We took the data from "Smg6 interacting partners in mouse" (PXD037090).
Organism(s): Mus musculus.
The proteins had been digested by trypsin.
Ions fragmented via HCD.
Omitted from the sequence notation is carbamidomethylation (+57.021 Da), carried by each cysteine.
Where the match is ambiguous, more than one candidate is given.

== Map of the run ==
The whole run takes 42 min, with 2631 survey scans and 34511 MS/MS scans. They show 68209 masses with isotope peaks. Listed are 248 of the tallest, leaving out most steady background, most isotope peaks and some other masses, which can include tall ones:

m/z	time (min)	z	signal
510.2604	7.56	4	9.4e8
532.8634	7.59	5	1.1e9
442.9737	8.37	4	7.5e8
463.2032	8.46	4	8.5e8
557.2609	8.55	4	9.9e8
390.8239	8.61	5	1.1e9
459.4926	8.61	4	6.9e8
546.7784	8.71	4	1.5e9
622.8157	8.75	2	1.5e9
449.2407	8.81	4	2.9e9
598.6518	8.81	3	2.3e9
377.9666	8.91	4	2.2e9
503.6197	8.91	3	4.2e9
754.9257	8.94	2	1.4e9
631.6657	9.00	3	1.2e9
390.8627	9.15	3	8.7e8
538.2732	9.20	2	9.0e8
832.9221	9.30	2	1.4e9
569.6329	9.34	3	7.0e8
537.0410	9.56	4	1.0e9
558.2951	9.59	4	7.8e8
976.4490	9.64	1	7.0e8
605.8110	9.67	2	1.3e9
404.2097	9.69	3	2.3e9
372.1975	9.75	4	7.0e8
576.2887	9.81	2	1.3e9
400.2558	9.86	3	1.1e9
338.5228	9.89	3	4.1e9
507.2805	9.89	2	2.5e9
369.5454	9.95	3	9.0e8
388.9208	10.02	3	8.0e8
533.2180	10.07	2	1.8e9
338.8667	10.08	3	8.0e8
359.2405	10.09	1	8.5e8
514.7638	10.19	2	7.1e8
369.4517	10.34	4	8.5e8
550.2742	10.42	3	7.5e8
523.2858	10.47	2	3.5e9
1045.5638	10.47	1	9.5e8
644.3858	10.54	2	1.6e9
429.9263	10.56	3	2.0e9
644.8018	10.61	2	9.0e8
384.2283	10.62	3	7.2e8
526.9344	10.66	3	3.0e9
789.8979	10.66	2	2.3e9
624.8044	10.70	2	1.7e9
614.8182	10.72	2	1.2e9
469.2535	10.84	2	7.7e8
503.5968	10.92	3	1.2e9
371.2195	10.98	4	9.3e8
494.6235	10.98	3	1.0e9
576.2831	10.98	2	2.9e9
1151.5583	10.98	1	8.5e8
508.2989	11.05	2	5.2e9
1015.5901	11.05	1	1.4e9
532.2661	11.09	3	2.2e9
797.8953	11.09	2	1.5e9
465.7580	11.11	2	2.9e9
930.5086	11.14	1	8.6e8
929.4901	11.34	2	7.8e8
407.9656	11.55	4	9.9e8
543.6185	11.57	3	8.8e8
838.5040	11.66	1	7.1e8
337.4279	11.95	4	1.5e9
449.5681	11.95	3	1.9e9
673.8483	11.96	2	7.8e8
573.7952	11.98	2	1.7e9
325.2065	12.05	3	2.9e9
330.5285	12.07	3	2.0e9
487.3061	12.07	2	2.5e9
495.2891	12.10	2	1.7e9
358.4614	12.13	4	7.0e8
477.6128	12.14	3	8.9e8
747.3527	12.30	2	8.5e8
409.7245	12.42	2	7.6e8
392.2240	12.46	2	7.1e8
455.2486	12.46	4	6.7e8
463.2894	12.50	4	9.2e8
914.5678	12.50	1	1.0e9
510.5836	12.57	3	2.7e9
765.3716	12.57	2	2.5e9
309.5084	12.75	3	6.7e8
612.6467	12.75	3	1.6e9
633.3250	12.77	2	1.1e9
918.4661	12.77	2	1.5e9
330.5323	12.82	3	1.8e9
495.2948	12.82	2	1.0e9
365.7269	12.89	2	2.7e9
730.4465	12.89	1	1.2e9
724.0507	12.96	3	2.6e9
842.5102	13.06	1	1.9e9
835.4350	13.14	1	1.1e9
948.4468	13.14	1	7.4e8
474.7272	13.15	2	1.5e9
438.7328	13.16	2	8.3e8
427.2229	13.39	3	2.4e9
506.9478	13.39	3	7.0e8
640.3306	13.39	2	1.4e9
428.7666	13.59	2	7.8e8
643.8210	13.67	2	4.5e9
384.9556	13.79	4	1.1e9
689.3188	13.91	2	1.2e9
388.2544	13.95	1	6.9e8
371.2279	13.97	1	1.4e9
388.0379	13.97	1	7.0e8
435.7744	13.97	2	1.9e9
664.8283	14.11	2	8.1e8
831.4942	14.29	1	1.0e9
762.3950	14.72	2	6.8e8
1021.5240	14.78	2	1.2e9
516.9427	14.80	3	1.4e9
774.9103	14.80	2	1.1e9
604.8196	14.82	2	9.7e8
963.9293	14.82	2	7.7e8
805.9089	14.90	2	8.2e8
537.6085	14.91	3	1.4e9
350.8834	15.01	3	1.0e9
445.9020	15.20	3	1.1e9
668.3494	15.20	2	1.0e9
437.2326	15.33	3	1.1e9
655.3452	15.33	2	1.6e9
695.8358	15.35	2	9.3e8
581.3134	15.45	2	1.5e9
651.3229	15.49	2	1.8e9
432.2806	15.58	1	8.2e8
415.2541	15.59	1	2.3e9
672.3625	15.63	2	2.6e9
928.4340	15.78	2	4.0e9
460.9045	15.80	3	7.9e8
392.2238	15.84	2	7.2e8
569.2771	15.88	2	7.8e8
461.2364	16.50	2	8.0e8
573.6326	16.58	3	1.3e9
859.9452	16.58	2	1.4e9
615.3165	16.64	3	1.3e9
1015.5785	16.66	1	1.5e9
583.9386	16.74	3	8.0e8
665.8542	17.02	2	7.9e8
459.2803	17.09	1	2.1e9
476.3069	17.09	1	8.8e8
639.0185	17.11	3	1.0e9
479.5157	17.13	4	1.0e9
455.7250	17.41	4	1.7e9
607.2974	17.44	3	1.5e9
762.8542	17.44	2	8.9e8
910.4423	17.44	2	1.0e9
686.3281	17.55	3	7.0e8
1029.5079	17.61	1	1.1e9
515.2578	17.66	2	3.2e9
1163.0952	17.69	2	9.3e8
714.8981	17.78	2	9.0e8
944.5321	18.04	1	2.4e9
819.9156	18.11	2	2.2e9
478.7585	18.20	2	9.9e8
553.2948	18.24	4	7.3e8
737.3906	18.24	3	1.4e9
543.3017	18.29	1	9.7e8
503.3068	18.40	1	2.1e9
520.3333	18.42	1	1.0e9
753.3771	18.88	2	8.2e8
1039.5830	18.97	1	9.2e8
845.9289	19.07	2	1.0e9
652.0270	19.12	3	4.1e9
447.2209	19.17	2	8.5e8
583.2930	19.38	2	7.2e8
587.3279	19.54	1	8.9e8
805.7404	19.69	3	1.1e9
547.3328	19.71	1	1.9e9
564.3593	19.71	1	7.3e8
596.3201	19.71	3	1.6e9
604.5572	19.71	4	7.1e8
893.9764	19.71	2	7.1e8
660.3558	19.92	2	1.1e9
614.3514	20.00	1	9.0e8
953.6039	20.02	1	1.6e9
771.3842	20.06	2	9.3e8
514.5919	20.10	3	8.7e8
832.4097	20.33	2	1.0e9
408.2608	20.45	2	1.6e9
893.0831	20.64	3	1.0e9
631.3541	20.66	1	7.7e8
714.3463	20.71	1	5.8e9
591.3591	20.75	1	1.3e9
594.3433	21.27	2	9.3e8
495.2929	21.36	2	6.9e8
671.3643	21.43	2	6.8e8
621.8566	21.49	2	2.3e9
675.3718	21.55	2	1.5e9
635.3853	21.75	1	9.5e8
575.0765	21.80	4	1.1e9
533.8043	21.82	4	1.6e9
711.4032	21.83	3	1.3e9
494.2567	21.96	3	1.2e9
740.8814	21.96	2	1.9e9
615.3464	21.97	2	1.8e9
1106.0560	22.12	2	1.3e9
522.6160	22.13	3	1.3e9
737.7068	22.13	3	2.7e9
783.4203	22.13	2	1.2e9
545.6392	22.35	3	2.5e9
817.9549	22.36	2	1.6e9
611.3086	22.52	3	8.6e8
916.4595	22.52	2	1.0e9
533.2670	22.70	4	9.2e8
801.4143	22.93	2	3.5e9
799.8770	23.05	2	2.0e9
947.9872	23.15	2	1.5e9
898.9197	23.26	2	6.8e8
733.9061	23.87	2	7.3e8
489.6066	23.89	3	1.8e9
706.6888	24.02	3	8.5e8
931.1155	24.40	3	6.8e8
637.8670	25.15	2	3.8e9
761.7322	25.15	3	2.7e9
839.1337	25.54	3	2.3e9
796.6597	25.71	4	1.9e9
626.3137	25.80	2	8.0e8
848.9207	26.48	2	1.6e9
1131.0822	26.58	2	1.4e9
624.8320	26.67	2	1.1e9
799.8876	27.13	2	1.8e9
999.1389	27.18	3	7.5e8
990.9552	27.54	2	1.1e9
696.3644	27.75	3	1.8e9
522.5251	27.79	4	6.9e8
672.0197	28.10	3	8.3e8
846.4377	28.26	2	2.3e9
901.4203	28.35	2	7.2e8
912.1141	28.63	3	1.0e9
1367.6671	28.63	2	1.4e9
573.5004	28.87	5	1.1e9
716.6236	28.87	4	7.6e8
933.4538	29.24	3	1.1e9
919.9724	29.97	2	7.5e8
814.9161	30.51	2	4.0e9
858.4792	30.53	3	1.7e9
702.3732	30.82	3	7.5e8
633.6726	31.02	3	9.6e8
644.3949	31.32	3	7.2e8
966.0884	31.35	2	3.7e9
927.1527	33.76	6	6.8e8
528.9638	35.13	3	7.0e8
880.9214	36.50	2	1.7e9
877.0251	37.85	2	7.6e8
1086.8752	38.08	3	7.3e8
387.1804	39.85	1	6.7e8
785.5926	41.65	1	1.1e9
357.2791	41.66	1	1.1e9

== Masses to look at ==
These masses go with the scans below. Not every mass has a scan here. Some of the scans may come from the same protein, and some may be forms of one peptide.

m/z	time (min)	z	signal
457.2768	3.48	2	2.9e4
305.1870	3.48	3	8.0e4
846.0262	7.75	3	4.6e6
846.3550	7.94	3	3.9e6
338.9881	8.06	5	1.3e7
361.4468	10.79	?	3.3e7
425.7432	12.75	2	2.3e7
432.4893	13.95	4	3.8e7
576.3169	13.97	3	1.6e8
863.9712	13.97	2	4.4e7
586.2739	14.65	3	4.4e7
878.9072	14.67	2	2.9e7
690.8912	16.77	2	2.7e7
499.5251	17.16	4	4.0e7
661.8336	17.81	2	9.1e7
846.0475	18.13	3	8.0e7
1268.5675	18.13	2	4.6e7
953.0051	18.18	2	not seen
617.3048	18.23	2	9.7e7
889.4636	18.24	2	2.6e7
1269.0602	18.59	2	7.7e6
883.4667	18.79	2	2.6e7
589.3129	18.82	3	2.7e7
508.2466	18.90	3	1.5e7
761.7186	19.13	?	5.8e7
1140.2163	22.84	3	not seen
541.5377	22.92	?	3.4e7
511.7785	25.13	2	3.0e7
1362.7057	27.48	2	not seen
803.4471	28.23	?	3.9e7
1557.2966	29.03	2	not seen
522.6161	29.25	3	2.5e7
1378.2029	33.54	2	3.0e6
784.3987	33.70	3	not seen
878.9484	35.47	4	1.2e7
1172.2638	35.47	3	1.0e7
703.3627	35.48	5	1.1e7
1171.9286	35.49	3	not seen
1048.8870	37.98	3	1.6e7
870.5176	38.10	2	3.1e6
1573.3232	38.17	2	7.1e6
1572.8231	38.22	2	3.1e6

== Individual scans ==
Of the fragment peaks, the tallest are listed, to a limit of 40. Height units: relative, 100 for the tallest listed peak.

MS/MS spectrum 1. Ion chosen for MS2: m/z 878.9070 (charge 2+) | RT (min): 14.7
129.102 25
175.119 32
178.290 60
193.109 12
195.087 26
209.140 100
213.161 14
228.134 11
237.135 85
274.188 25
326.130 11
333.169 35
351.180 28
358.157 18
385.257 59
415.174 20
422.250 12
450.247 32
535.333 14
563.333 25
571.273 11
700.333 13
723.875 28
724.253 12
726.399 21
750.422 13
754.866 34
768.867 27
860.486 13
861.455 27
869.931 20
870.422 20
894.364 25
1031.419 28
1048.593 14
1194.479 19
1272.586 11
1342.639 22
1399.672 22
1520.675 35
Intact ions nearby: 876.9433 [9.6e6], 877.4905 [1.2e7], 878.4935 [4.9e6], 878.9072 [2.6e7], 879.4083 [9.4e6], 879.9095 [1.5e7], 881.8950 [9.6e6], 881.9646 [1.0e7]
Sequence: HVNVLYHCYGVGHMA (near certain, 99%)
Peaks accounted for:
- int GH, 195.087
- a2, 209.140
- int VL, 213.161
- b2, 237.135
- int GHM, 326.130
- b3-H2O, 333.169
- b3, 351.180
- y3, 358.157
- y4, 415.174
- a4, 422.250
- b4, 450.247
- a5, 535.333
- b5, 563.333
- y6, 571.273
- b12++, 700.333
- b6, 726.399
- b13++, 768.867
- y8, 894.364
- y9, 1031.419
- y10, 1194.479
- b11, 1342.639
- b12, 1399.672
- y13, 1520.675

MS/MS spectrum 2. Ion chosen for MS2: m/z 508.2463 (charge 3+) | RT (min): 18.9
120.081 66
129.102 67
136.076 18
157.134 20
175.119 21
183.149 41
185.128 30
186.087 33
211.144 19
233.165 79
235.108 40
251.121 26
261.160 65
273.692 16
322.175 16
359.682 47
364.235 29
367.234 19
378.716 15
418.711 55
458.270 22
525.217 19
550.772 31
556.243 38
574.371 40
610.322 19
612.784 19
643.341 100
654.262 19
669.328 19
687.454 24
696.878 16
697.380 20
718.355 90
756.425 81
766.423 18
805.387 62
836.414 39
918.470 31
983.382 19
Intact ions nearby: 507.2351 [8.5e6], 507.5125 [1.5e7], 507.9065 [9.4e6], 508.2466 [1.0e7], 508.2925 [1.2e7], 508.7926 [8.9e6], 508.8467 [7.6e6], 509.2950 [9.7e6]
Sequence: ANLIKEAEEMCSK (very likely, 90%)
Peaks accounted for:
- y1-H2O, 129.102
- b2, 186.087
- y4, 525.217
- y9++, 556.243
- y10++, 612.784
- y5, 654.262
- y11++, 669.328
- y8, 983.382
Another precursor seems to contribute: LLHPIIPEQSTFK [z=3] - b3 364.235, b5 574.371, y5 610.322, b6 687.454, y7 836.414

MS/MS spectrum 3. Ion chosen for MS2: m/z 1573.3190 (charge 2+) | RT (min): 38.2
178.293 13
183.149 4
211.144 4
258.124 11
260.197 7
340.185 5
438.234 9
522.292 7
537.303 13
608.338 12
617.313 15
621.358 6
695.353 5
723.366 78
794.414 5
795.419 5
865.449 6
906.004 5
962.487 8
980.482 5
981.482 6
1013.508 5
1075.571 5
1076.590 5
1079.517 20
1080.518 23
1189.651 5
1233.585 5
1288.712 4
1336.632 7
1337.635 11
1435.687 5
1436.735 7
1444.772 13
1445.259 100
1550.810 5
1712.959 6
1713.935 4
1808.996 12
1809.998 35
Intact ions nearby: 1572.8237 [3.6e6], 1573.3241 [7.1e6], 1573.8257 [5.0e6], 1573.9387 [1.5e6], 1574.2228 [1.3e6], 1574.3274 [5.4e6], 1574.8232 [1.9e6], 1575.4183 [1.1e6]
Sequence: AWPPGSVVADPMQPPPIAEEIDLLVFDLK selected as M+1 (very likely, 90%)
Peaks accounted for:
- b2, 258.124
- y2, 260.197
- y4, 522.292
- y5, 621.358
- b7, 695.353
- b8, 794.414
- b8 iso1, 795.419
- b9, 865.449
- b10, 980.482
- b10 iso1, 981.482
- b13, 1336.632
- b13 iso1, 1337.635
- y16, 1808.996
- y16 iso1, 1809.998

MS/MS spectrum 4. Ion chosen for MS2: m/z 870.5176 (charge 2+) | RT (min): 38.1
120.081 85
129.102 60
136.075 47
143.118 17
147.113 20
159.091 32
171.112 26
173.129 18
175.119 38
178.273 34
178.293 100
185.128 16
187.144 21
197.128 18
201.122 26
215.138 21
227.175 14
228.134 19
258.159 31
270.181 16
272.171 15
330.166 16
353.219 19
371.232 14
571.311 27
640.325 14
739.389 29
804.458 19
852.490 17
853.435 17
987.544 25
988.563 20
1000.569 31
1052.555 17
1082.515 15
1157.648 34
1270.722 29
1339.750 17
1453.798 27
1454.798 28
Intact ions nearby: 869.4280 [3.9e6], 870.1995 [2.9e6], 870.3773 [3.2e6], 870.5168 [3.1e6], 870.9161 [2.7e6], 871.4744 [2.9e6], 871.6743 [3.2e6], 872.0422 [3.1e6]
Sequence: SLLGVLGIEAALDSLIR (very likely, 90%)
Peaks accounted for:
- a2, 173.129
- y1, 175.119
- b2, 201.122
- int LGV, 270.181
- b4-H2O, 353.219
- b4, 371.232
- y9, 987.544
- y11, 1157.648
- y12, 1270.722
- b14, 1339.750

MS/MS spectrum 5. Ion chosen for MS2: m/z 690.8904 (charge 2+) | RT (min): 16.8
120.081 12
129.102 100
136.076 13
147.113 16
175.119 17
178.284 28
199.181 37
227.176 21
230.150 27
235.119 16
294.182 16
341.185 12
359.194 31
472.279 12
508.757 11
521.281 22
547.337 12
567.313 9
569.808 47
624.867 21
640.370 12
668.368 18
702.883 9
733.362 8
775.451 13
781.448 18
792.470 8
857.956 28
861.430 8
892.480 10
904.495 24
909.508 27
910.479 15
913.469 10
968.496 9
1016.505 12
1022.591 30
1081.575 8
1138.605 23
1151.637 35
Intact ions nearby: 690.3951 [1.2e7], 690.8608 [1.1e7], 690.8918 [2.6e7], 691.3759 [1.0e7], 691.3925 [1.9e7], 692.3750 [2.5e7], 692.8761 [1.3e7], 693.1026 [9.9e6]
Sequence: TKEIQITSSVFK (near certain, 99%)
Peaks accounted for:
- immonium F, 120.081
- y1-H2O, 129.102
- y1, 147.113
- b2, 230.150
- y2, 294.182
- b3-H2O, 341.185
- b3, 359.194
- b4, 472.279
- y5, 567.313
- y11++, 640.370
- y6, 668.368
- y7, 781.448
- y8-NH3, 892.480
- y8, 909.508
- y9, 1022.591
- y10, 1151.637

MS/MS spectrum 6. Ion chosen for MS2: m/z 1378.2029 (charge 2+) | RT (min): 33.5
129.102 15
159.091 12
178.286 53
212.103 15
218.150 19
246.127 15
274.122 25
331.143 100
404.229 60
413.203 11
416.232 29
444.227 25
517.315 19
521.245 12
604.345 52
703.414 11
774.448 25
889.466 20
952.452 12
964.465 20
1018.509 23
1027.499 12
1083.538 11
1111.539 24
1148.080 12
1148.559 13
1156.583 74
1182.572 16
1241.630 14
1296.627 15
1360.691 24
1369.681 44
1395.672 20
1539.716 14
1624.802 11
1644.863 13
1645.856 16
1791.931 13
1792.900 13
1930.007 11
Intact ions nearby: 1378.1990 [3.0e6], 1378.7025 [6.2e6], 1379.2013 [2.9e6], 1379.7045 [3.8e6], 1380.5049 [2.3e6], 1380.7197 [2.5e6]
Sequence: CLGIPNTAHFANVTQIEDAVSLWAK (near certain, 99%)
Peaks accounted for:
- y1-H2O, 129.102
- immonium W, 159.091
- int PN, 212.103
- y2, 218.150
- a2, 246.127
- b2, 274.122
- b3, 331.143
- y3, 404.229
- a4, 416.232
- b4, 444.227
- y4, 517.315
- int PNTAH, 521.245
- y5, 604.345
- y6, 703.414
- y7, 774.448
- y8, 889.466
- b9, 964.465
- y9, 1018.509
- a10, 1083.538
- b10, 1111.539
- y21-NH3++, 1148.080
- y21++, 1156.583
- b11, 1182.572
- y23++, 1241.630
- b12, 1296.627
- y12, 1360.691
- p-NH3++, 1369.681
- b13, 1395.672
- b15, 1624.802
- y15, 1644.863
- y15 iso1, 1645.856
- y16, 1791.931

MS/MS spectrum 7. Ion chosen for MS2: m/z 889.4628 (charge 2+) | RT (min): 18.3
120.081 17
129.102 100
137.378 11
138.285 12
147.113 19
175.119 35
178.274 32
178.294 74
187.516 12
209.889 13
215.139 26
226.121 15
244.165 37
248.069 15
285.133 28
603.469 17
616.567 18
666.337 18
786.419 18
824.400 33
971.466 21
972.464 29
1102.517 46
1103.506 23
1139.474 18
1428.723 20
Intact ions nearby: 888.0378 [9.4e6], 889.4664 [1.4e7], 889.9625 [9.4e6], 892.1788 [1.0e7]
Sequence: no confident match

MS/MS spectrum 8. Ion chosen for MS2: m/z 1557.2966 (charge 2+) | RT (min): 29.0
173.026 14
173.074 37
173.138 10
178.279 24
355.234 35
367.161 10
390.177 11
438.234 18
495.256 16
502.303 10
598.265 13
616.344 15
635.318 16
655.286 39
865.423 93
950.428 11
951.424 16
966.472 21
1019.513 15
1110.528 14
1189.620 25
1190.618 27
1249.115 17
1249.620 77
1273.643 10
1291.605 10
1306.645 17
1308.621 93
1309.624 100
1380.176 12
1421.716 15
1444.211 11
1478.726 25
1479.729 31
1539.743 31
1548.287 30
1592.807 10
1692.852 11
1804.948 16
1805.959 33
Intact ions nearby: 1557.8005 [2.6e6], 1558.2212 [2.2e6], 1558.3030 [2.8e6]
Sequence: IIQFNPGPDKYFTLGLPTGSTPLGCYQK selected as M+1 (near certain, 99%)
Peaks accounted for:
- b3, 355.234
- int PGPD, 367.161
- int QFN, 390.177
- y3, 438.234
- int PGPDK, 495.256
- b4, 502.303
- y4, 598.265
- b5, 616.344
- y5, 655.286
- y7, 865.423
- y8, 966.472
- y10, 1110.528
- y23++, 1249.115
- y23++ iso1, 1249.620
- b11, 1273.643
- y12-NH3, 1291.605
- y12, 1308.621
- y12 iso1, 1309.624
- y13, 1421.716
- y14, 1478.726
- y14 iso1, 1479.729
- p-NH3++, 1548.287
- y16, 1692.852
- b16, 1804.948
- b16 iso1, 1805.959

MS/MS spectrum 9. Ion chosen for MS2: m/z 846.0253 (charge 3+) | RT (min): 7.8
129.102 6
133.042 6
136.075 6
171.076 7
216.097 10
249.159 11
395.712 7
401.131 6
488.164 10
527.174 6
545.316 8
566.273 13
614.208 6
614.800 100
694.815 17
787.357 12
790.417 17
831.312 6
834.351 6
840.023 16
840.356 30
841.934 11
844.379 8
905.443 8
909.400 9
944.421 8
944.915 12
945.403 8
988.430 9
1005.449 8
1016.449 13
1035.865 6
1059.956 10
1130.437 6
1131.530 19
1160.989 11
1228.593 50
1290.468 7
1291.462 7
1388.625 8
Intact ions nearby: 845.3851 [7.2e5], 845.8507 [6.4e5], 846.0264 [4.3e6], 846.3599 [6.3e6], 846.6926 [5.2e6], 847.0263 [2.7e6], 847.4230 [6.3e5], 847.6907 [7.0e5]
Sequence: QSSDSGSAENGQCPPEDSSAGANRK (near certain, 99%)
Peaks accounted for:
- y1-H2O, 129.102
- immonium C(cam), 133.042
- b2, 216.097
- y8++, 395.712
- b4-NH3, 401.131
- b5-NH3, 488.164
- y5, 545.316
- y11++, 566.273
- y12++, 614.800
- y13++, 694.815
- y15++, 787.357
- y8, 790.417
- b9-H2O, 831.312
- p-H2O+++, 840.023
- p-NH3+++, 840.356
- y16++, 844.379
- y9, 905.443
- y18++, 944.421
- y18++ iso1, 944.915
- y20++, 1016.449
- y21++, 1059.956
- b12-H2O, 1130.437
- y11, 1131.530
- y23++, 1160.989
- y12, 1228.593
- b13-H2O, 1290.468
- b13-H2O iso1, 1291.462
- y13, 1388.625

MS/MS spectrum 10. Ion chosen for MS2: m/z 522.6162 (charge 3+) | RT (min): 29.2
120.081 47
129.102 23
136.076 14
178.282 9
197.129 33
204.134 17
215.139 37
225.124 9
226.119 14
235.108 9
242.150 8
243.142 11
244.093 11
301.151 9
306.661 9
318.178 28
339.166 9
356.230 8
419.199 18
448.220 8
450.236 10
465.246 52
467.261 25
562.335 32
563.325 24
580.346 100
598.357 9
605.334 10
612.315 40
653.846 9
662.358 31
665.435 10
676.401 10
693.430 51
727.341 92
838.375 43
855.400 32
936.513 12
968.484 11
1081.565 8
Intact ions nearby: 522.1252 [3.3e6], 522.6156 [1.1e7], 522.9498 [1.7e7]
Sequence: QIIFSSLFSPQGNK (toss-up, 60%); something unlisted (toss-up, 40%)
Peaks accounted for:
- immonium F, 120.081
- y1-H2O, 129.102
- b2-NH3, 225.124
- b2, 242.150
- y3-NH3, 301.151
- y6-H2O++, 306.661
- y3, 318.178
- y6-H2O, 612.315
- y12-H2O++, 653.846
- b8, 936.513

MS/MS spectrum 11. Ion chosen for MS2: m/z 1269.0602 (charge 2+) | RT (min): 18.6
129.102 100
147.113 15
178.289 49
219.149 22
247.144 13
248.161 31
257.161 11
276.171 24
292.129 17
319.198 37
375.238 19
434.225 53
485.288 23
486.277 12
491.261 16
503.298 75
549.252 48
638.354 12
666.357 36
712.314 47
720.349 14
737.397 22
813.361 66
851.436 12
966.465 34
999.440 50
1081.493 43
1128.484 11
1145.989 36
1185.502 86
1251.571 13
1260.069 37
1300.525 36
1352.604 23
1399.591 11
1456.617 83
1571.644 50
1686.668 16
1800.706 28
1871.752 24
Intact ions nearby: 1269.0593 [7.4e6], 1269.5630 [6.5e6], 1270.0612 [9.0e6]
Sequence: VFKQYANDN(+0.98)GVDGEWTYDDATK (near certain, 99%)
Peaks accounted for:
- y1-H2O, 129.102
- y1, 147.113
- a2, 219.149
- b2, 247.144
- y2, 248.161
- int KQ, 257.161
- int FK, 276.171
- int QY, 292.129
- y3, 319.198
- b3, 375.238
- y4, 434.225
- b4-H2O, 485.288
- int KQYA, 491.261
- b4, 503.298
- y5, 549.252
- b5, 666.357
- y6, 712.314
- b6, 737.397
- y7, 813.361
- b7, 851.436
- b8, 966.465
- y8, 999.440
- b9, 1081.493
- y9, 1128.484
- y20++, 1145.989
- y10, 1185.502
- y11, 1300.525
- b12, 1352.604
- y12, 1399.591
- y13, 1456.617
- y14, 1571.644
- y15, 1686.668
- y16, 1800.706
- y17, 1871.752

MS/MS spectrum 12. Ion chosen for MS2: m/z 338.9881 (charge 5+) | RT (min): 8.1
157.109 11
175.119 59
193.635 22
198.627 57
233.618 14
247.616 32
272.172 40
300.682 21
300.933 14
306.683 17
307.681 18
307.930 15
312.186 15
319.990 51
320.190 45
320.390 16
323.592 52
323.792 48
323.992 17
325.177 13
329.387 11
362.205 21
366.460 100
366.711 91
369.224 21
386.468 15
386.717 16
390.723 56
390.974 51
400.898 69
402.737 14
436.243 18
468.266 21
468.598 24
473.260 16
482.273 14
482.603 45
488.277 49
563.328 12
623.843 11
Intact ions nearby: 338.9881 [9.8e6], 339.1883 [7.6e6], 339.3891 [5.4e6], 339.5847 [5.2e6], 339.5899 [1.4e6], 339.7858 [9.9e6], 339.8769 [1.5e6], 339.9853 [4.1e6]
Sequence: unassigned

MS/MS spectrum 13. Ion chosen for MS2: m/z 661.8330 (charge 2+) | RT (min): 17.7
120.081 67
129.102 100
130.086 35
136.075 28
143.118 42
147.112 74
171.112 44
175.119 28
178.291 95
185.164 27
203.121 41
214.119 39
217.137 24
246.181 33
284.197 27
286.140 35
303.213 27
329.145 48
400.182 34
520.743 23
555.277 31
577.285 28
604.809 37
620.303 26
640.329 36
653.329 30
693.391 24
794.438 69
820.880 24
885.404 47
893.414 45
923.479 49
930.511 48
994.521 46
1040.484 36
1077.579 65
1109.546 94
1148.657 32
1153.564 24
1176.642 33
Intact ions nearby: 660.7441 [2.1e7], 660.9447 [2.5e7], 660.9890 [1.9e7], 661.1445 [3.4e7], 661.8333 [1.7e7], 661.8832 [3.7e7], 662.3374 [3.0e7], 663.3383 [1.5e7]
Sequence: (+43.01)-AVDAETAEKAFK (likely, 70%); something unlisted (long shot, 30%)
Peaks accounted for:
- immonium F, 120.081
- y1-H2O, 129.102
- y1-NH3, 130.086
- y1, 147.112
- b2, 214.119
- int VDA, 286.140
- b3, 329.145
- b4, 400.182
- y10++, 555.277
- y11++, 604.809
- y6, 693.391
- y7, 794.438
- y8, 923.479
- y9, 994.521
- y10, 1109.546

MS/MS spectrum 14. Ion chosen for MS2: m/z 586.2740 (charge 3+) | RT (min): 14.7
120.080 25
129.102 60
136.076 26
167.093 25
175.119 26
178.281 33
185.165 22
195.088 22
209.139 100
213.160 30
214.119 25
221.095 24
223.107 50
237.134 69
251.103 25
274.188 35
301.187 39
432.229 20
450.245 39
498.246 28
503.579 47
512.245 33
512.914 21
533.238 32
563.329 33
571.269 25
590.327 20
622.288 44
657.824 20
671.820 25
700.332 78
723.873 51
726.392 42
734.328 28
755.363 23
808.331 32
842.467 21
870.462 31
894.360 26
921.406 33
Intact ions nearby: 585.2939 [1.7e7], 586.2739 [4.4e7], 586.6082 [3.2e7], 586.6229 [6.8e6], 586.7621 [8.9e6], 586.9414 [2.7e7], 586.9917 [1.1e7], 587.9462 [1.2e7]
The same neutral mass as scan 1, at another charge and at about the same time. Shared peaks include that scan's b2, b4, b5, b6, b12++, y6 and y8.
Sequence: HVNVLYHCYGVGHMA (near certain, 99%)
Peaks accounted for:
- immonium Y, 136.076
- int GH-CO, 167.093
- int VL-CO, 185.165
- int GH, 195.088
- a2, 209.139
- int VL, 213.160
- int VN, 214.119
- y2, 221.095
- b2, 237.134
- b7++, 432.229
- b4, 450.245
- b8++, 512.245
- b5, 563.329
- y6, 571.269
- b10++, 622.288
- b11++, 671.820
- b12++, 700.332
- b6, 726.392
- y7, 734.328
- y8, 894.360

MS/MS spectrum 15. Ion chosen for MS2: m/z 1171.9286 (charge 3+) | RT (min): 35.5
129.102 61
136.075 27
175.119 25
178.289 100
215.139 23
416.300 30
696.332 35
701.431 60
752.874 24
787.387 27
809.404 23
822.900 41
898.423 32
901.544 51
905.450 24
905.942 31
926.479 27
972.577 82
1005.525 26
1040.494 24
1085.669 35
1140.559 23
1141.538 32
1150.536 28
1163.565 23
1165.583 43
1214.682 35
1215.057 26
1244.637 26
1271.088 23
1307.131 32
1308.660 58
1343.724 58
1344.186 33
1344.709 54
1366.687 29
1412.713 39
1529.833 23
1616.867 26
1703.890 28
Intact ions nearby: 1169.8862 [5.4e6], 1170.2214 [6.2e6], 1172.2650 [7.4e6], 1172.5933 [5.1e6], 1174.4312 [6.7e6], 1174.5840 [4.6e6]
Sequence: ETSSALTHAGAHLDLSAFSSWEELASLGLDRLK selected as M+1 (very likely, 90%)
Peaks accounted for:
- y1-H2O, 129.102
- int LT, 215.139
- y3, 416.300
- b14++, 696.332
- y6, 701.431
- b15++, 752.874
- b16-H2O++, 787.387
- b17-H2O++, 822.900
- b9, 898.423
- y8, 901.544
- b18++, 905.450
- y9, 972.577
- y10, 1085.669
- b12, 1163.565
- p-H2O+++, 1165.583
- b24++, 1271.088
- y13, 1529.833
- y14, 1616.867
- y15, 1703.890

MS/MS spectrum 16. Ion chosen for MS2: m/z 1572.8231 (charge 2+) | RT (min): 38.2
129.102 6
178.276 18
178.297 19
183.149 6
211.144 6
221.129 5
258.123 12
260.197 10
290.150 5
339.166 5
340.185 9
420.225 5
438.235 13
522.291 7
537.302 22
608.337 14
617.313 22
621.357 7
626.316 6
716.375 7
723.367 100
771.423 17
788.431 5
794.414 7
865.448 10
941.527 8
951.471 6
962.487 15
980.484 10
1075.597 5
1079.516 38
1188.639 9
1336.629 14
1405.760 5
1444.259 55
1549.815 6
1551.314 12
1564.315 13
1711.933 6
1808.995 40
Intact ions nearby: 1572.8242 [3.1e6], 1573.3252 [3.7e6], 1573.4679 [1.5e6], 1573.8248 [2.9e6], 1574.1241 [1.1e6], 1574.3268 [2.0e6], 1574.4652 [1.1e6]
Sequence: AWPPGSVVADPMQPPPIAEEIDLLVFDLK (very likely, 90%)
Peaks accounted for:
- y1-H2O, 129.102
- b2, 258.123
- y2, 260.197
- int PPGS, 339.166
- int QPPP, 420.225
- int PPGSV, 438.235
- y4, 522.291
- int PPGSVV, 537.302
- y5, 621.357
- b8, 794.414
- b9, 865.448
- b10-H2O, 962.487
- b10, 980.484
- b13, 1336.629
- y27++, 1444.259
- p-NH3++, 1564.315
- y15, 1711.933
- y16, 1808.995

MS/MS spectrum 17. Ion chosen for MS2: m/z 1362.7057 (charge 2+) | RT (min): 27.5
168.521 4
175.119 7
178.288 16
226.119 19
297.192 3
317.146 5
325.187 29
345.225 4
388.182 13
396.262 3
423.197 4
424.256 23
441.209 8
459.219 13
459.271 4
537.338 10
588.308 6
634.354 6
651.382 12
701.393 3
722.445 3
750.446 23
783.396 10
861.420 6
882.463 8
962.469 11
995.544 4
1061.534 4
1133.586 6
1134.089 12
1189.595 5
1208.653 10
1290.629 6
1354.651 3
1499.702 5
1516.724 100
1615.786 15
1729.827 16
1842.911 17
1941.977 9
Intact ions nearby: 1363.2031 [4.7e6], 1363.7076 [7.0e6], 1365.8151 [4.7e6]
Sequence: STQAAPQVVLNVPETQVTCLENGLR (near certain, 99%)
Peaks accounted for:
- y1, 175.119
- int PQ, 226.119
- b3, 317.146
- int PQV, 325.187
- y3, 345.225
- b4, 388.182
- int PQVV, 424.256
- b5-H2O, 441.209
- b5, 459.219
- y4, 459.271
- int PQVVL, 537.338
- y5, 588.308
- int PQVVLN, 651.382
- y6, 701.393
- b8, 783.396
- y7, 861.420
- b9, 882.463
- y8, 962.469
- b10, 995.544
- y9, 1061.534
- y20++, 1133.586
- y20++ iso1, 1134.089
- y10, 1189.595
- b12, 1208.653
- y11, 1290.629
- y13-NH3, 1499.702
- y13, 1516.724
- y14, 1615.786
- y15, 1729.827
- y16, 1842.911
- y17, 1941.977

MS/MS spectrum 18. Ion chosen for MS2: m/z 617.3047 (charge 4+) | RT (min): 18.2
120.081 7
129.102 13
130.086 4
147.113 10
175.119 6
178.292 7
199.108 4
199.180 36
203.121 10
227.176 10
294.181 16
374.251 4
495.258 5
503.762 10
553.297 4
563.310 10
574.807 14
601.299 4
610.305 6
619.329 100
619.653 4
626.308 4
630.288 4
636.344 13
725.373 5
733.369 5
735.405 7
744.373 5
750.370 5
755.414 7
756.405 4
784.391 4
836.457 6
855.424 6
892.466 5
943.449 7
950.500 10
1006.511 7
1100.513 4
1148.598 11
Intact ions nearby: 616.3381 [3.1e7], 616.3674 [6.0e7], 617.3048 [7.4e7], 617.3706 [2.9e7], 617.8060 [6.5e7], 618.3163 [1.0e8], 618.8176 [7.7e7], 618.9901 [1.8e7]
Sequence: no peptide assigned

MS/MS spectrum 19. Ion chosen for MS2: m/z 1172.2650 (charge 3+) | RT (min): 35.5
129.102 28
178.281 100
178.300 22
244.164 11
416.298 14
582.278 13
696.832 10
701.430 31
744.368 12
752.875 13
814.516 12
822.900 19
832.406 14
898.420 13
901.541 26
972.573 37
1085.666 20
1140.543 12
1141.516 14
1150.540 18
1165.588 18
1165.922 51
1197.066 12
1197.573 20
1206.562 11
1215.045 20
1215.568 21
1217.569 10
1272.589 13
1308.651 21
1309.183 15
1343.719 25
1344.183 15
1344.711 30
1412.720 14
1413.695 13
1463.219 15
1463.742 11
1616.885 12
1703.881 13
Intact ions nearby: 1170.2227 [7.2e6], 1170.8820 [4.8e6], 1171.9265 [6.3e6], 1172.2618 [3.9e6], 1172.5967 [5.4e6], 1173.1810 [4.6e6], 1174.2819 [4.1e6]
Sequence: ETSSALTHAGAHLDLSAFSSWEELASLGLDRLK selected as M+2 (very likely, 90%)
Peaks accounted for:
- y1-H2O, 129.102
- y3, 416.298
- b12++, 582.278
- y6, 701.430
- b15++, 752.875
- y7, 814.516
- b17-H2O++, 822.900
- b9, 898.420
- y8, 901.541
- y9, 972.573
- y10, 1085.666
- p-H2O+++, 1165.588
- p-NH3+++, 1165.922
- y25++, 1343.719
- y14, 1616.885
- y15, 1703.881

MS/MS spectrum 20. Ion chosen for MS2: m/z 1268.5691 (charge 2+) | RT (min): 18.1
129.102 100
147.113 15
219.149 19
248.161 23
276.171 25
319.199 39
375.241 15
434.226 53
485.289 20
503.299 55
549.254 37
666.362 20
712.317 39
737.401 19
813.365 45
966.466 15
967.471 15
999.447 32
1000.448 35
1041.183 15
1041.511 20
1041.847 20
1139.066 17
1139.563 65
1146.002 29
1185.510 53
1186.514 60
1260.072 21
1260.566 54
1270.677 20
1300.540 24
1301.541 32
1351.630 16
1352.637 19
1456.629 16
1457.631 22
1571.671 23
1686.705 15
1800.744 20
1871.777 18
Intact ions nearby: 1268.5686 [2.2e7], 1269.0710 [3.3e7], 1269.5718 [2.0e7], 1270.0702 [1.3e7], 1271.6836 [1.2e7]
Compared with scan 11, the neutral mass is about 0.98 Da lighter. The peaks in common include scan 11's y4, y5, y6, y7, y8, y10, y11 and y13. Shifted by that mass: that scan's b12 to 1351.630.
Sequence: VFKQYANDNGVDGEWTYDDATK (near certain, 99%)
Peaks accounted for:
- y1-H2O, 129.102
- y1, 147.113
- a2, 219.149
- y2, 248.161
- int FK, 276.171
- y3, 319.199
- b3, 375.241
- y4, 434.226
- b4-H2O, 485.289
- b4, 503.299
- y5, 549.254
- b5, 666.362
- y6, 712.317
- b6, 737.401
- y7, 813.365
- b8, 966.466
- b8 iso1, 967.471
- y8, 999.447
- y8 iso1, 1000.448
- y10, 1185.510
- b21-H2O++, 1186.514
- y11, 1300.540
- y11 iso1, 1301.541
- b12, 1351.630
- b12 iso1, 1352.637
- y13, 1456.629
- y13 iso1, 1457.631

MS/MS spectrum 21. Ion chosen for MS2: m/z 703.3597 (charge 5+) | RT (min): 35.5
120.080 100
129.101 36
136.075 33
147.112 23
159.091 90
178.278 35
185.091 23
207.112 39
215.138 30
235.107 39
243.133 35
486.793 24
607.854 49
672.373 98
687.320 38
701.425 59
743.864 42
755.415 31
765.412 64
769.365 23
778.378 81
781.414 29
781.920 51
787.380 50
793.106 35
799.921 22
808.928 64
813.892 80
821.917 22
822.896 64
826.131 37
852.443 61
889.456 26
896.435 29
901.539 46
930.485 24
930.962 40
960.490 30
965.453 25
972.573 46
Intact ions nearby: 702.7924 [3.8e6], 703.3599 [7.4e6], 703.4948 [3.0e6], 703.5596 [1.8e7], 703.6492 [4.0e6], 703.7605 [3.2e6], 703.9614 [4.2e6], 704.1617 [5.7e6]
Sequence: ETSSALTHAGAHLDLSAFSSWEELASLGLDRLK (very likely, 90%)
Peaks accounted for:
- immonium F, 120.080
- y1-H2O, 129.101
- y1, 147.112
- immonium W, 159.091
- int FS-CO, 207.112
- int LT, 215.138
- int FS, 235.107
- int EL, 243.133
- y9++, 486.793
- y11++, 607.854
- y12++, 672.373
- b14-H2O++, 687.320
- y6, 701.425
- b15-H2O++, 743.864
- y13++, 765.412
- b16-H2O++, 787.380
- y14-H2O++, 799.921
- y14++, 808.928
- b17-H2O++, 822.896
- y15++, 852.443
- b18-H2O++, 896.435
- y8, 901.539
- y9, 972.573

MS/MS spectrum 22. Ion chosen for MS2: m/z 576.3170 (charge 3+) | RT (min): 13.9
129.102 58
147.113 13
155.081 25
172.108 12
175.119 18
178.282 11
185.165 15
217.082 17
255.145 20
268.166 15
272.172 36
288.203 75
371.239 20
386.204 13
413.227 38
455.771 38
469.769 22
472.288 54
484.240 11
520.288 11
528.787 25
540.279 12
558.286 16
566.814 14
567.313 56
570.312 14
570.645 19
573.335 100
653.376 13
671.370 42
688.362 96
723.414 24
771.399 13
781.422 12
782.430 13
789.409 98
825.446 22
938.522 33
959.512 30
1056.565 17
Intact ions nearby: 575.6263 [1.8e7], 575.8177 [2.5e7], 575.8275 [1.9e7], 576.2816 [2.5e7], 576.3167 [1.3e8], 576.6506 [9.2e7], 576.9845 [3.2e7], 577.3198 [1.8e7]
Sequence: KGEKDIPGLTDTTVPR (near certain, 99%)
Peaks accounted for:
- int PG, 155.081
- y1, 175.119
- int TD, 217.082
- y2-NH3, 255.145
- int IPG, 268.166
- y2, 272.172
- y3, 371.239
- y7-H2O++, 386.204
- b8++, 413.227
- b9++, 469.769
- y4, 472.288
- int PGLTD, 484.240
- b10++, 520.288
- y10++, 528.787
- b5-H2O, 540.279
- b5, 558.286
- p-H2O+++, 570.312
- p-NH3+++, 570.645
- y5, 573.335
- b6, 671.370
- y6, 688.362
- y7, 789.409
- b8, 825.446
- b9, 938.522
- y9, 959.512
- y10, 1056.565

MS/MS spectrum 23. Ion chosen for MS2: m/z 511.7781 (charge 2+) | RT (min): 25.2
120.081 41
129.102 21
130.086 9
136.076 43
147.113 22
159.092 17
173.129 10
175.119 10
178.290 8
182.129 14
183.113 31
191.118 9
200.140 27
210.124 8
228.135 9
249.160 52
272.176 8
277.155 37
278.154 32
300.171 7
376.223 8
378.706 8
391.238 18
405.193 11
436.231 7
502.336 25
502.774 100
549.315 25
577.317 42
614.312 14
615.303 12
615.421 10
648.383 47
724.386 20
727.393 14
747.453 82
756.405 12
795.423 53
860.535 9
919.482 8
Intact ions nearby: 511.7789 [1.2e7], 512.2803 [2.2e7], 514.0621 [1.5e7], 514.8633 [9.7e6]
Sequence: QVAFWIMK (near certain, 99%)
Peaks accounted for:
- immonium F, 120.081
- y1-H2O, 129.102
- y1-NH3, 130.086
- y1, 147.113
- immonium W, 159.092
- a2, 200.140
- b2-H2O, 210.124
- b2, 228.135
- int WI-CO, 272.176
- y2, 278.154
- int WI, 300.171
- y3, 391.238
- int AFW, 405.193
- p-H2O++, 502.774
- y4, 577.317
- b5-H2O, 614.312
- y5, 724.386
- b6-H2O, 727.393
- y6, 795.423

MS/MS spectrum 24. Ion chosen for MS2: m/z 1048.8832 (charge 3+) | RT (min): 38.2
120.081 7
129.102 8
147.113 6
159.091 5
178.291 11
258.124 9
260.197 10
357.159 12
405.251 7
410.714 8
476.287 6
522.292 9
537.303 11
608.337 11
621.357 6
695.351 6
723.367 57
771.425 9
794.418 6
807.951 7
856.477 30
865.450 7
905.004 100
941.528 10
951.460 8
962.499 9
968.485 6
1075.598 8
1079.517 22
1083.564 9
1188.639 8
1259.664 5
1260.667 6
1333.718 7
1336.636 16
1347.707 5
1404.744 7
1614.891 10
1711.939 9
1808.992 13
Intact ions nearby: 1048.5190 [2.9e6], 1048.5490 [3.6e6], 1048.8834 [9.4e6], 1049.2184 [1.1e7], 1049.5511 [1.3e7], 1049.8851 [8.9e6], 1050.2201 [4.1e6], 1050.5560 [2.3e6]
Same neutral mass as scan 16, in a different charge state and at about the same time. Shared peaks include that scan's b8, b9, b13, y2, y4, y5, y15 and y16.
Sequence: AWPPGSVVADPMQPPPIAEEIDLLVFDLK (very likely, 90%)
Peaks accounted for:
- immonium F, 120.081
- y1-H2O, 129.102
- y1, 147.113
- immonium W, 159.091
- b2, 258.124
- y2, 260.197
- int PMQ, 357.159
- int PPPI, 405.251
- int PPPIA, 476.287
- y4, 522.292
- int PPGSVV, 537.303
- y5, 621.357
- b7, 695.351
- b8, 794.418
- y14++, 807.951
- y15++, 856.477
- b9, 865.450
- y16++, 905.004
- y11, 1333.718
- b13, 1336.636
- y12, 1404.744
- y14, 1614.891
- y15, 1711.939
- y16, 1808.992

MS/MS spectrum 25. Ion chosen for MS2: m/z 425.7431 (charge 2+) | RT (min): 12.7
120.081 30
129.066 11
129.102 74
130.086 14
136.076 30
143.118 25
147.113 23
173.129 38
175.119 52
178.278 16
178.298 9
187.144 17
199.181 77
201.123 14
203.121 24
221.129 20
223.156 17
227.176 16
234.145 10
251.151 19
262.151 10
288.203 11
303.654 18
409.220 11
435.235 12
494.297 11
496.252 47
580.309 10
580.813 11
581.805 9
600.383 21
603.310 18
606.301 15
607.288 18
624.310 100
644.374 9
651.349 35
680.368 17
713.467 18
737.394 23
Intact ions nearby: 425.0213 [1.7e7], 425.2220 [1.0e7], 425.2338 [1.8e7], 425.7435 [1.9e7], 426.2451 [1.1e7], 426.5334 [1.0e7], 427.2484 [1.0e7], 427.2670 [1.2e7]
Sequence: LLQSFSR (near certain, 99%)
Peaks accounted for:
- immonium F, 120.081
- y1, 175.119
- a2, 199.181
- b2, 227.176
- y2, 262.151
- y5-H2O++, 303.654
- y3, 409.220
- y4, 496.252
- y5-H2O, 606.301
- y5-NH3, 607.288
- y5, 624.310
- y6, 737.394

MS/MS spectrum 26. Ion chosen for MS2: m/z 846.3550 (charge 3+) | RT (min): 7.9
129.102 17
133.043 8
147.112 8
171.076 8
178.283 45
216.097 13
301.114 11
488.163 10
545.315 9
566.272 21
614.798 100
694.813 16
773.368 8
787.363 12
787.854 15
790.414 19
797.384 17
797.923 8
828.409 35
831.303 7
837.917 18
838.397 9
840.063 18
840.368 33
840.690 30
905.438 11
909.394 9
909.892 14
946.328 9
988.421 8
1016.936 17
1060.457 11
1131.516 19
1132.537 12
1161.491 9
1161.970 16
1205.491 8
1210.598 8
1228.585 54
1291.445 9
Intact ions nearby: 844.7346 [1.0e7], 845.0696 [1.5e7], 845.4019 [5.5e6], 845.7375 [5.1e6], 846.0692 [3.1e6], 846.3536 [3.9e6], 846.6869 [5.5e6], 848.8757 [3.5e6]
Relative to scan 9, the neutral mass is about 0.99 Da heavier. Recurring here: that scan's y8, y9, y11, y11++, y12, y12++, y13++ and y15++. Shifted by that mass, divided by the ion's charge: that scan's y20++ to 1016.936, y21++ to 1060.457, y23++ to 1161.491.
Sequence: QSSDSGSAEN(+0.98)GQCPPEDSSAGANRK (very likely, 90%); QSSDSGSAENGQ(+0.98)CPPEDSSAGANRK (long shot, 5%)
Peaks accounted for (top candidate):
- y1-H2O, 129.102
- immonium C(cam), 133.043
- y1, 147.112
- b2, 216.097
- int N(+0.98)GQ, 301.114
- b5-NH3, 488.163
- y5, 545.315
- y11++, 566.272
- y12++, 614.798
- y13++, 694.813
- y15++, 787.363
- y8, 790.414
- b9-H2O, 831.303
- p-NH3+++, 840.690
- y9, 905.438
- y17++, 909.394
- y17++ iso1, 909.892
- b10-H2O, 946.328
- y19++, 988.421
- y20++, 1016.936
- y21++, 1060.457
- y11, 1131.516
- y23++, 1161.491
- y12-H2O, 1210.598
- y12, 1228.585
- b13-H2O, 1291.445

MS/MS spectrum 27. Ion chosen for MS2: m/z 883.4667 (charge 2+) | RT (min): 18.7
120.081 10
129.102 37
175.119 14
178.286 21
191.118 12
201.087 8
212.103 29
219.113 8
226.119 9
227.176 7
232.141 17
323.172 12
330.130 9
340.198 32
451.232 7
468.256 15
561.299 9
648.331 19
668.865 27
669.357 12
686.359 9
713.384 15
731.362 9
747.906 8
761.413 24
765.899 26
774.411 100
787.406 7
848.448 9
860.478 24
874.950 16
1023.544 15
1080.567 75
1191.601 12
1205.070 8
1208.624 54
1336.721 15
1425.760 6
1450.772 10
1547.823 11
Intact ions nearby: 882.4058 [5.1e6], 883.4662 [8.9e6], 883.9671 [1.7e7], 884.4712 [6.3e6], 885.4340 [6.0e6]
Sequence: AFPNKQGYVLSSIEGR (near certain, 99%)
Peaks accounted for:
- immonium F, 120.081
- y1, 175.119
- a2, 191.118
- int PN, 212.103
- b2, 219.113
- y2, 232.141
- int PNK, 340.198
- int PNKQ, 468.256
- y5, 561.299
- y6, 648.331
- y12++, 668.865
- b6, 686.359
- y7, 761.413
- y14-NH3++, 765.899
- y14++, 774.411
- b15-H2O++, 787.406
- y8, 860.478
- p-NH3++, 874.950
- y9, 1023.544
- y10, 1080.567
- y11-NH3, 1191.601
- y11, 1208.624
- y12, 1336.721
- y13, 1450.772
- y14, 1547.823

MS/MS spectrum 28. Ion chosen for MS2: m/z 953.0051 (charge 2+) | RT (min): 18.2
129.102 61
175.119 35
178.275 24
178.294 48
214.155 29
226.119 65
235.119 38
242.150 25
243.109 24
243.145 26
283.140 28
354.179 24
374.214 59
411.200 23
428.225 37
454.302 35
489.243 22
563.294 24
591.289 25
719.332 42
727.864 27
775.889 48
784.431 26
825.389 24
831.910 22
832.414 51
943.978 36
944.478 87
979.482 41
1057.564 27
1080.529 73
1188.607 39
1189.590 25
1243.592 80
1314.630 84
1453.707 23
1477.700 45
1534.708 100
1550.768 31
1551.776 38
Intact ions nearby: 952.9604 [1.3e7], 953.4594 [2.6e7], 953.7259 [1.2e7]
Sequence: QILPHQMTTAGPVLGEGR (very likely, 90%)
Peaks accounted for:
- y1, 175.119
- a2, 214.155
- int AGP, 226.119
- b2, 242.150
- y15++, 775.889
- y8, 784.431
- y11, 1057.564
- y12, 1188.607
- y14, 1453.707
- y15, 1550.768
- y15 iso1, 1551.776

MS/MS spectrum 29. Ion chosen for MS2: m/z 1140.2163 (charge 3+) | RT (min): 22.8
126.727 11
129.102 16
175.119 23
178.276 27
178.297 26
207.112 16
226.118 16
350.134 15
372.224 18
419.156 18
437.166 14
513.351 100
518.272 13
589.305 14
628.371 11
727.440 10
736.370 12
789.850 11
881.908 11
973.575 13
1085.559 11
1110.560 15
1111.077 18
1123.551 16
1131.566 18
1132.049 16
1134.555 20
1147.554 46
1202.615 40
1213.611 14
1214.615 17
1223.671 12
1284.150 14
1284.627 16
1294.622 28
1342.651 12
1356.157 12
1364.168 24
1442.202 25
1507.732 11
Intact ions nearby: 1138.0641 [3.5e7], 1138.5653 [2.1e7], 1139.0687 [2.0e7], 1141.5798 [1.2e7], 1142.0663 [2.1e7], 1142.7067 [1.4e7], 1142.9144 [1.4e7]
Sequence: AYDSVGVCYPSPKEHEQTFSYFVVDPIKR (very likely, 90%)
Peaks accounted for:
- y1, 175.119
- a2, 207.112
- b3, 350.134
- b4-H2O, 419.156
- b4, 437.166
- y4, 513.351
- y5, 628.371
- y6, 727.440
- y8, 973.575
- y18++, 1110.560
- p-NH3+++, 1134.555
- y20++, 1202.615
- y10, 1223.671
- y21++, 1284.150
- y22++, 1364.168
- y24++, 1442.202

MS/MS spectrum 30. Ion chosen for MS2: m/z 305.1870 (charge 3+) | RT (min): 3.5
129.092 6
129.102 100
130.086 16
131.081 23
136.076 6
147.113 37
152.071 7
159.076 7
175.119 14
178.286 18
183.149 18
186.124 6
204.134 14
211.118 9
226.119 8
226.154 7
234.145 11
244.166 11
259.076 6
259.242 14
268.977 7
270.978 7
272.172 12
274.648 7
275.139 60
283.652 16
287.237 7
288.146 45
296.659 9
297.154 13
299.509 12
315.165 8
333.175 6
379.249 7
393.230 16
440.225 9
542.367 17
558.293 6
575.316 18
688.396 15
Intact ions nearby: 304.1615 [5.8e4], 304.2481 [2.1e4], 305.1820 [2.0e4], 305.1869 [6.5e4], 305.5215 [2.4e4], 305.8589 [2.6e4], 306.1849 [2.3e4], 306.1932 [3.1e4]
Sequence: KPLNKEGK (near certain, 98%)
Peaks accounted for:
- y1-H2O, 129.102
- y1-NH3, 130.086
- y1, 147.113
- y2-H2O, 186.124
- y2, 204.134
- b2, 226.154
- p-NH3+++, 299.509
- y3-H2O, 315.165
- y3, 333.175
- y7++, 393.230
- y5-NH3, 558.293
- y5, 575.316
- y6, 688.396

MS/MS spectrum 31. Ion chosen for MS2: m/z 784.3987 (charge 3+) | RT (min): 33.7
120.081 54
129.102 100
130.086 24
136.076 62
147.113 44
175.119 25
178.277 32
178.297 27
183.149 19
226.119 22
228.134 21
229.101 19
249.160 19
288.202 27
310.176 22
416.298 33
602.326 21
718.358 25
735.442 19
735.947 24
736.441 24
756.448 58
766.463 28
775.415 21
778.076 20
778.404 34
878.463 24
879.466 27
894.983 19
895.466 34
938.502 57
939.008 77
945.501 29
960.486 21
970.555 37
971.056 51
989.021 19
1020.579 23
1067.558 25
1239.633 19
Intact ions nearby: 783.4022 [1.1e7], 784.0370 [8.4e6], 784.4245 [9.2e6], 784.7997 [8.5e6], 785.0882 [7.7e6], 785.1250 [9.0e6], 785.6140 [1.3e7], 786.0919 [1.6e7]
Sequence: QN(+0.98)MTPQGLQIMVEHLSPWIK (long shot, 15%); QNMTPQGLQ(+0.98)IMVEHLSPWIK (long shot, 5%); Q(+0.98)NMTPQGLQIMVEHLSPWIK (long shot, 5%); something unlisted (likely, 75%)
Peaks accounted for (top candidate):
- y1-H2O, 129.102
- y1-NH3, 130.086
- y1, 147.113
- p-H2O+++, 778.404
- y16++, 938.502
- y16++ iso1, 939.008
- y17++, 989.021
- y10, 1239.633

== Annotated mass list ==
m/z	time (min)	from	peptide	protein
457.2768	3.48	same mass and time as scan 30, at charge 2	KPLNKEGK	Rps6
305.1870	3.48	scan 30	KPLNKEGK	Rps6
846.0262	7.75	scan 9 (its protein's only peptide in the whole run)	QSSDSGSAENGQCPPEDSSAGANRK	Elac2 (rests on one peptide)
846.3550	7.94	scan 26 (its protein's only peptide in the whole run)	QSSDSGSAEN(+0.98)GQCPPEDSSAGANRK (site uncertain)	Elac2 (rests on one peptide)
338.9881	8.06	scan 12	no label	-
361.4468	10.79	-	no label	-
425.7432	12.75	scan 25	LLQSFSR	Dkkl1
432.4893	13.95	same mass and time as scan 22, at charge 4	KGEKDIPGLTDTTVPR	Rps6
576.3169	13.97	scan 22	KGEKDIPGLTDTTVPR	Rps6
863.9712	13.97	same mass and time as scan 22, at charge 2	KGEKDIPGLTDTTVPR	Rps6
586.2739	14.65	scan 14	HVNVLYHCYGVGHMA	Cfap300
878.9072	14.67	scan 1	HVNVLYHCYGVGHMA	Cfap300
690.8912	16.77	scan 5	TKEIQITSSVFK	Cfap300
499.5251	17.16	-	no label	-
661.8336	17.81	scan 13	(+43.01)-AVDAETAEKAFK (uncertain)	spg of Streptococcus sp., a contaminant, if the peptide is right
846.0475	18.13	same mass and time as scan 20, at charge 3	VFKQYANDNGVDGEWTYDDATK	spg of Streptococcus sp., a contaminant
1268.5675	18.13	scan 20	VFKQYANDNGVDGEWTYDDATK	spg of Streptococcus sp., a contaminant
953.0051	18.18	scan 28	QILPHQMTTAGPVLGEGR	Fbxw5
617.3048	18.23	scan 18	no label	-
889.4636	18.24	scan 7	no label	-
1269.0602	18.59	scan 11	VFKQYANDN(+0.98)GVDGEWTYDDATK	spg of Streptococcus sp., a contaminant
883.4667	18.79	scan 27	AFPNKQGYVLSSIEGR	Bub3
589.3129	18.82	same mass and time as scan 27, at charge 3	AFPNKQGYVLSSIEGR	Bub3
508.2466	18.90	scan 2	ANLIKEAEEMCSK	Naa15
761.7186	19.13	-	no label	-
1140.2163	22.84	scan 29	AYDSVGVCYPSPKEHEQTFSYFVVDPIKR	Cfap300
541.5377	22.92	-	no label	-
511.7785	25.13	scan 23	QVAFWIMK	Dkkl1
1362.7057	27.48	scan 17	STQAAPQVVLNVPETQVTCLENGLR	Pmpcb
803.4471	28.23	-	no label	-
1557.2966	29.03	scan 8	IIQFNPGPDKYFTLGLPTGSTPLGCYQK selected as M+1	Gnpda1
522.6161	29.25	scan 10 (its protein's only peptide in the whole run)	QIIFSSLFSPQGNK (uncertain)	Ints15, if the peptide is right (rests on one peptide)
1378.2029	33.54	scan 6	CLGIPNTAHFANVTQIEDAVSLWAK	Sf3a3
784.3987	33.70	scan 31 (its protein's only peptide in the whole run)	QN(+0.98)MTPQGLQIMVEHLSPWIK (only a guess)	Mroh1, if the peptide is right (rests on one peptide)
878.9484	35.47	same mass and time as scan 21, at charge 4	ETSSALTHAGAHLDLSAFSSWEELASLGLDRLK	Sf3a3
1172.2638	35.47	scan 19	ETSSALTHAGAHLDLSAFSSWEELASLGLDRLK selected as M+2	Sf3a3
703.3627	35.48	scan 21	ETSSALTHAGAHLDLSAFSSWEELASLGLDRLK	Sf3a3
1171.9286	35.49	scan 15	ETSSALTHAGAHLDLSAFSSWEELASLGLDRLK selected as M+1	Sf3a3
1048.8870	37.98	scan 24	AWPPGSVVADPMQPPPIAEEIDLLVFDLK	Fbxw5
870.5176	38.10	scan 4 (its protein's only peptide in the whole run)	SLLGVLGIEAALDSLIR	Cenpp (rests on one peptide)
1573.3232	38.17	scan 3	AWPPGSVVADPMQPPPIAEEIDLLVFDLK selected as M+1	Fbxw5
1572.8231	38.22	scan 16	AWPPGSVVADPMQPPPIAEEIDLLVFDLK	Fbxw5

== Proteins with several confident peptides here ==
- Scans 1, 5, 14 and 29: 3 peptides of Cilia- and flagella-associated protein 300 (Cfap300, Q8CC70). These scans cover residues 210-221 and 224-267 of its 267 residues.
- Scans 3, 16, 24 and 28: 2 peptides of F-box/WD repeat-containing protein 5 (Fbxw5, Q9QXW2). These scans cover residues 372-389 and 426-454 of its 573 residues.
- Scans 6, 15, 19 and 21: 2 peptides of Splicing factor 3A subunit 3 (Sf3a3, Q9D554). These scans cover residues 232-264 and 437-461 of its 501 residues.
- Scans 22 and 30: 2 peptides of Small ribosomal subunit protein eS6 (Rps6, P62754). These scans cover residues 116-131 and 160-167 of its 249 residues.
- Scans 23 and 25: 2 peptides of Dickkopf-like protein 1 (Dkkl1, Q9QZL9). These scans cover residues 41-47 and 154-161 of its 230 residues.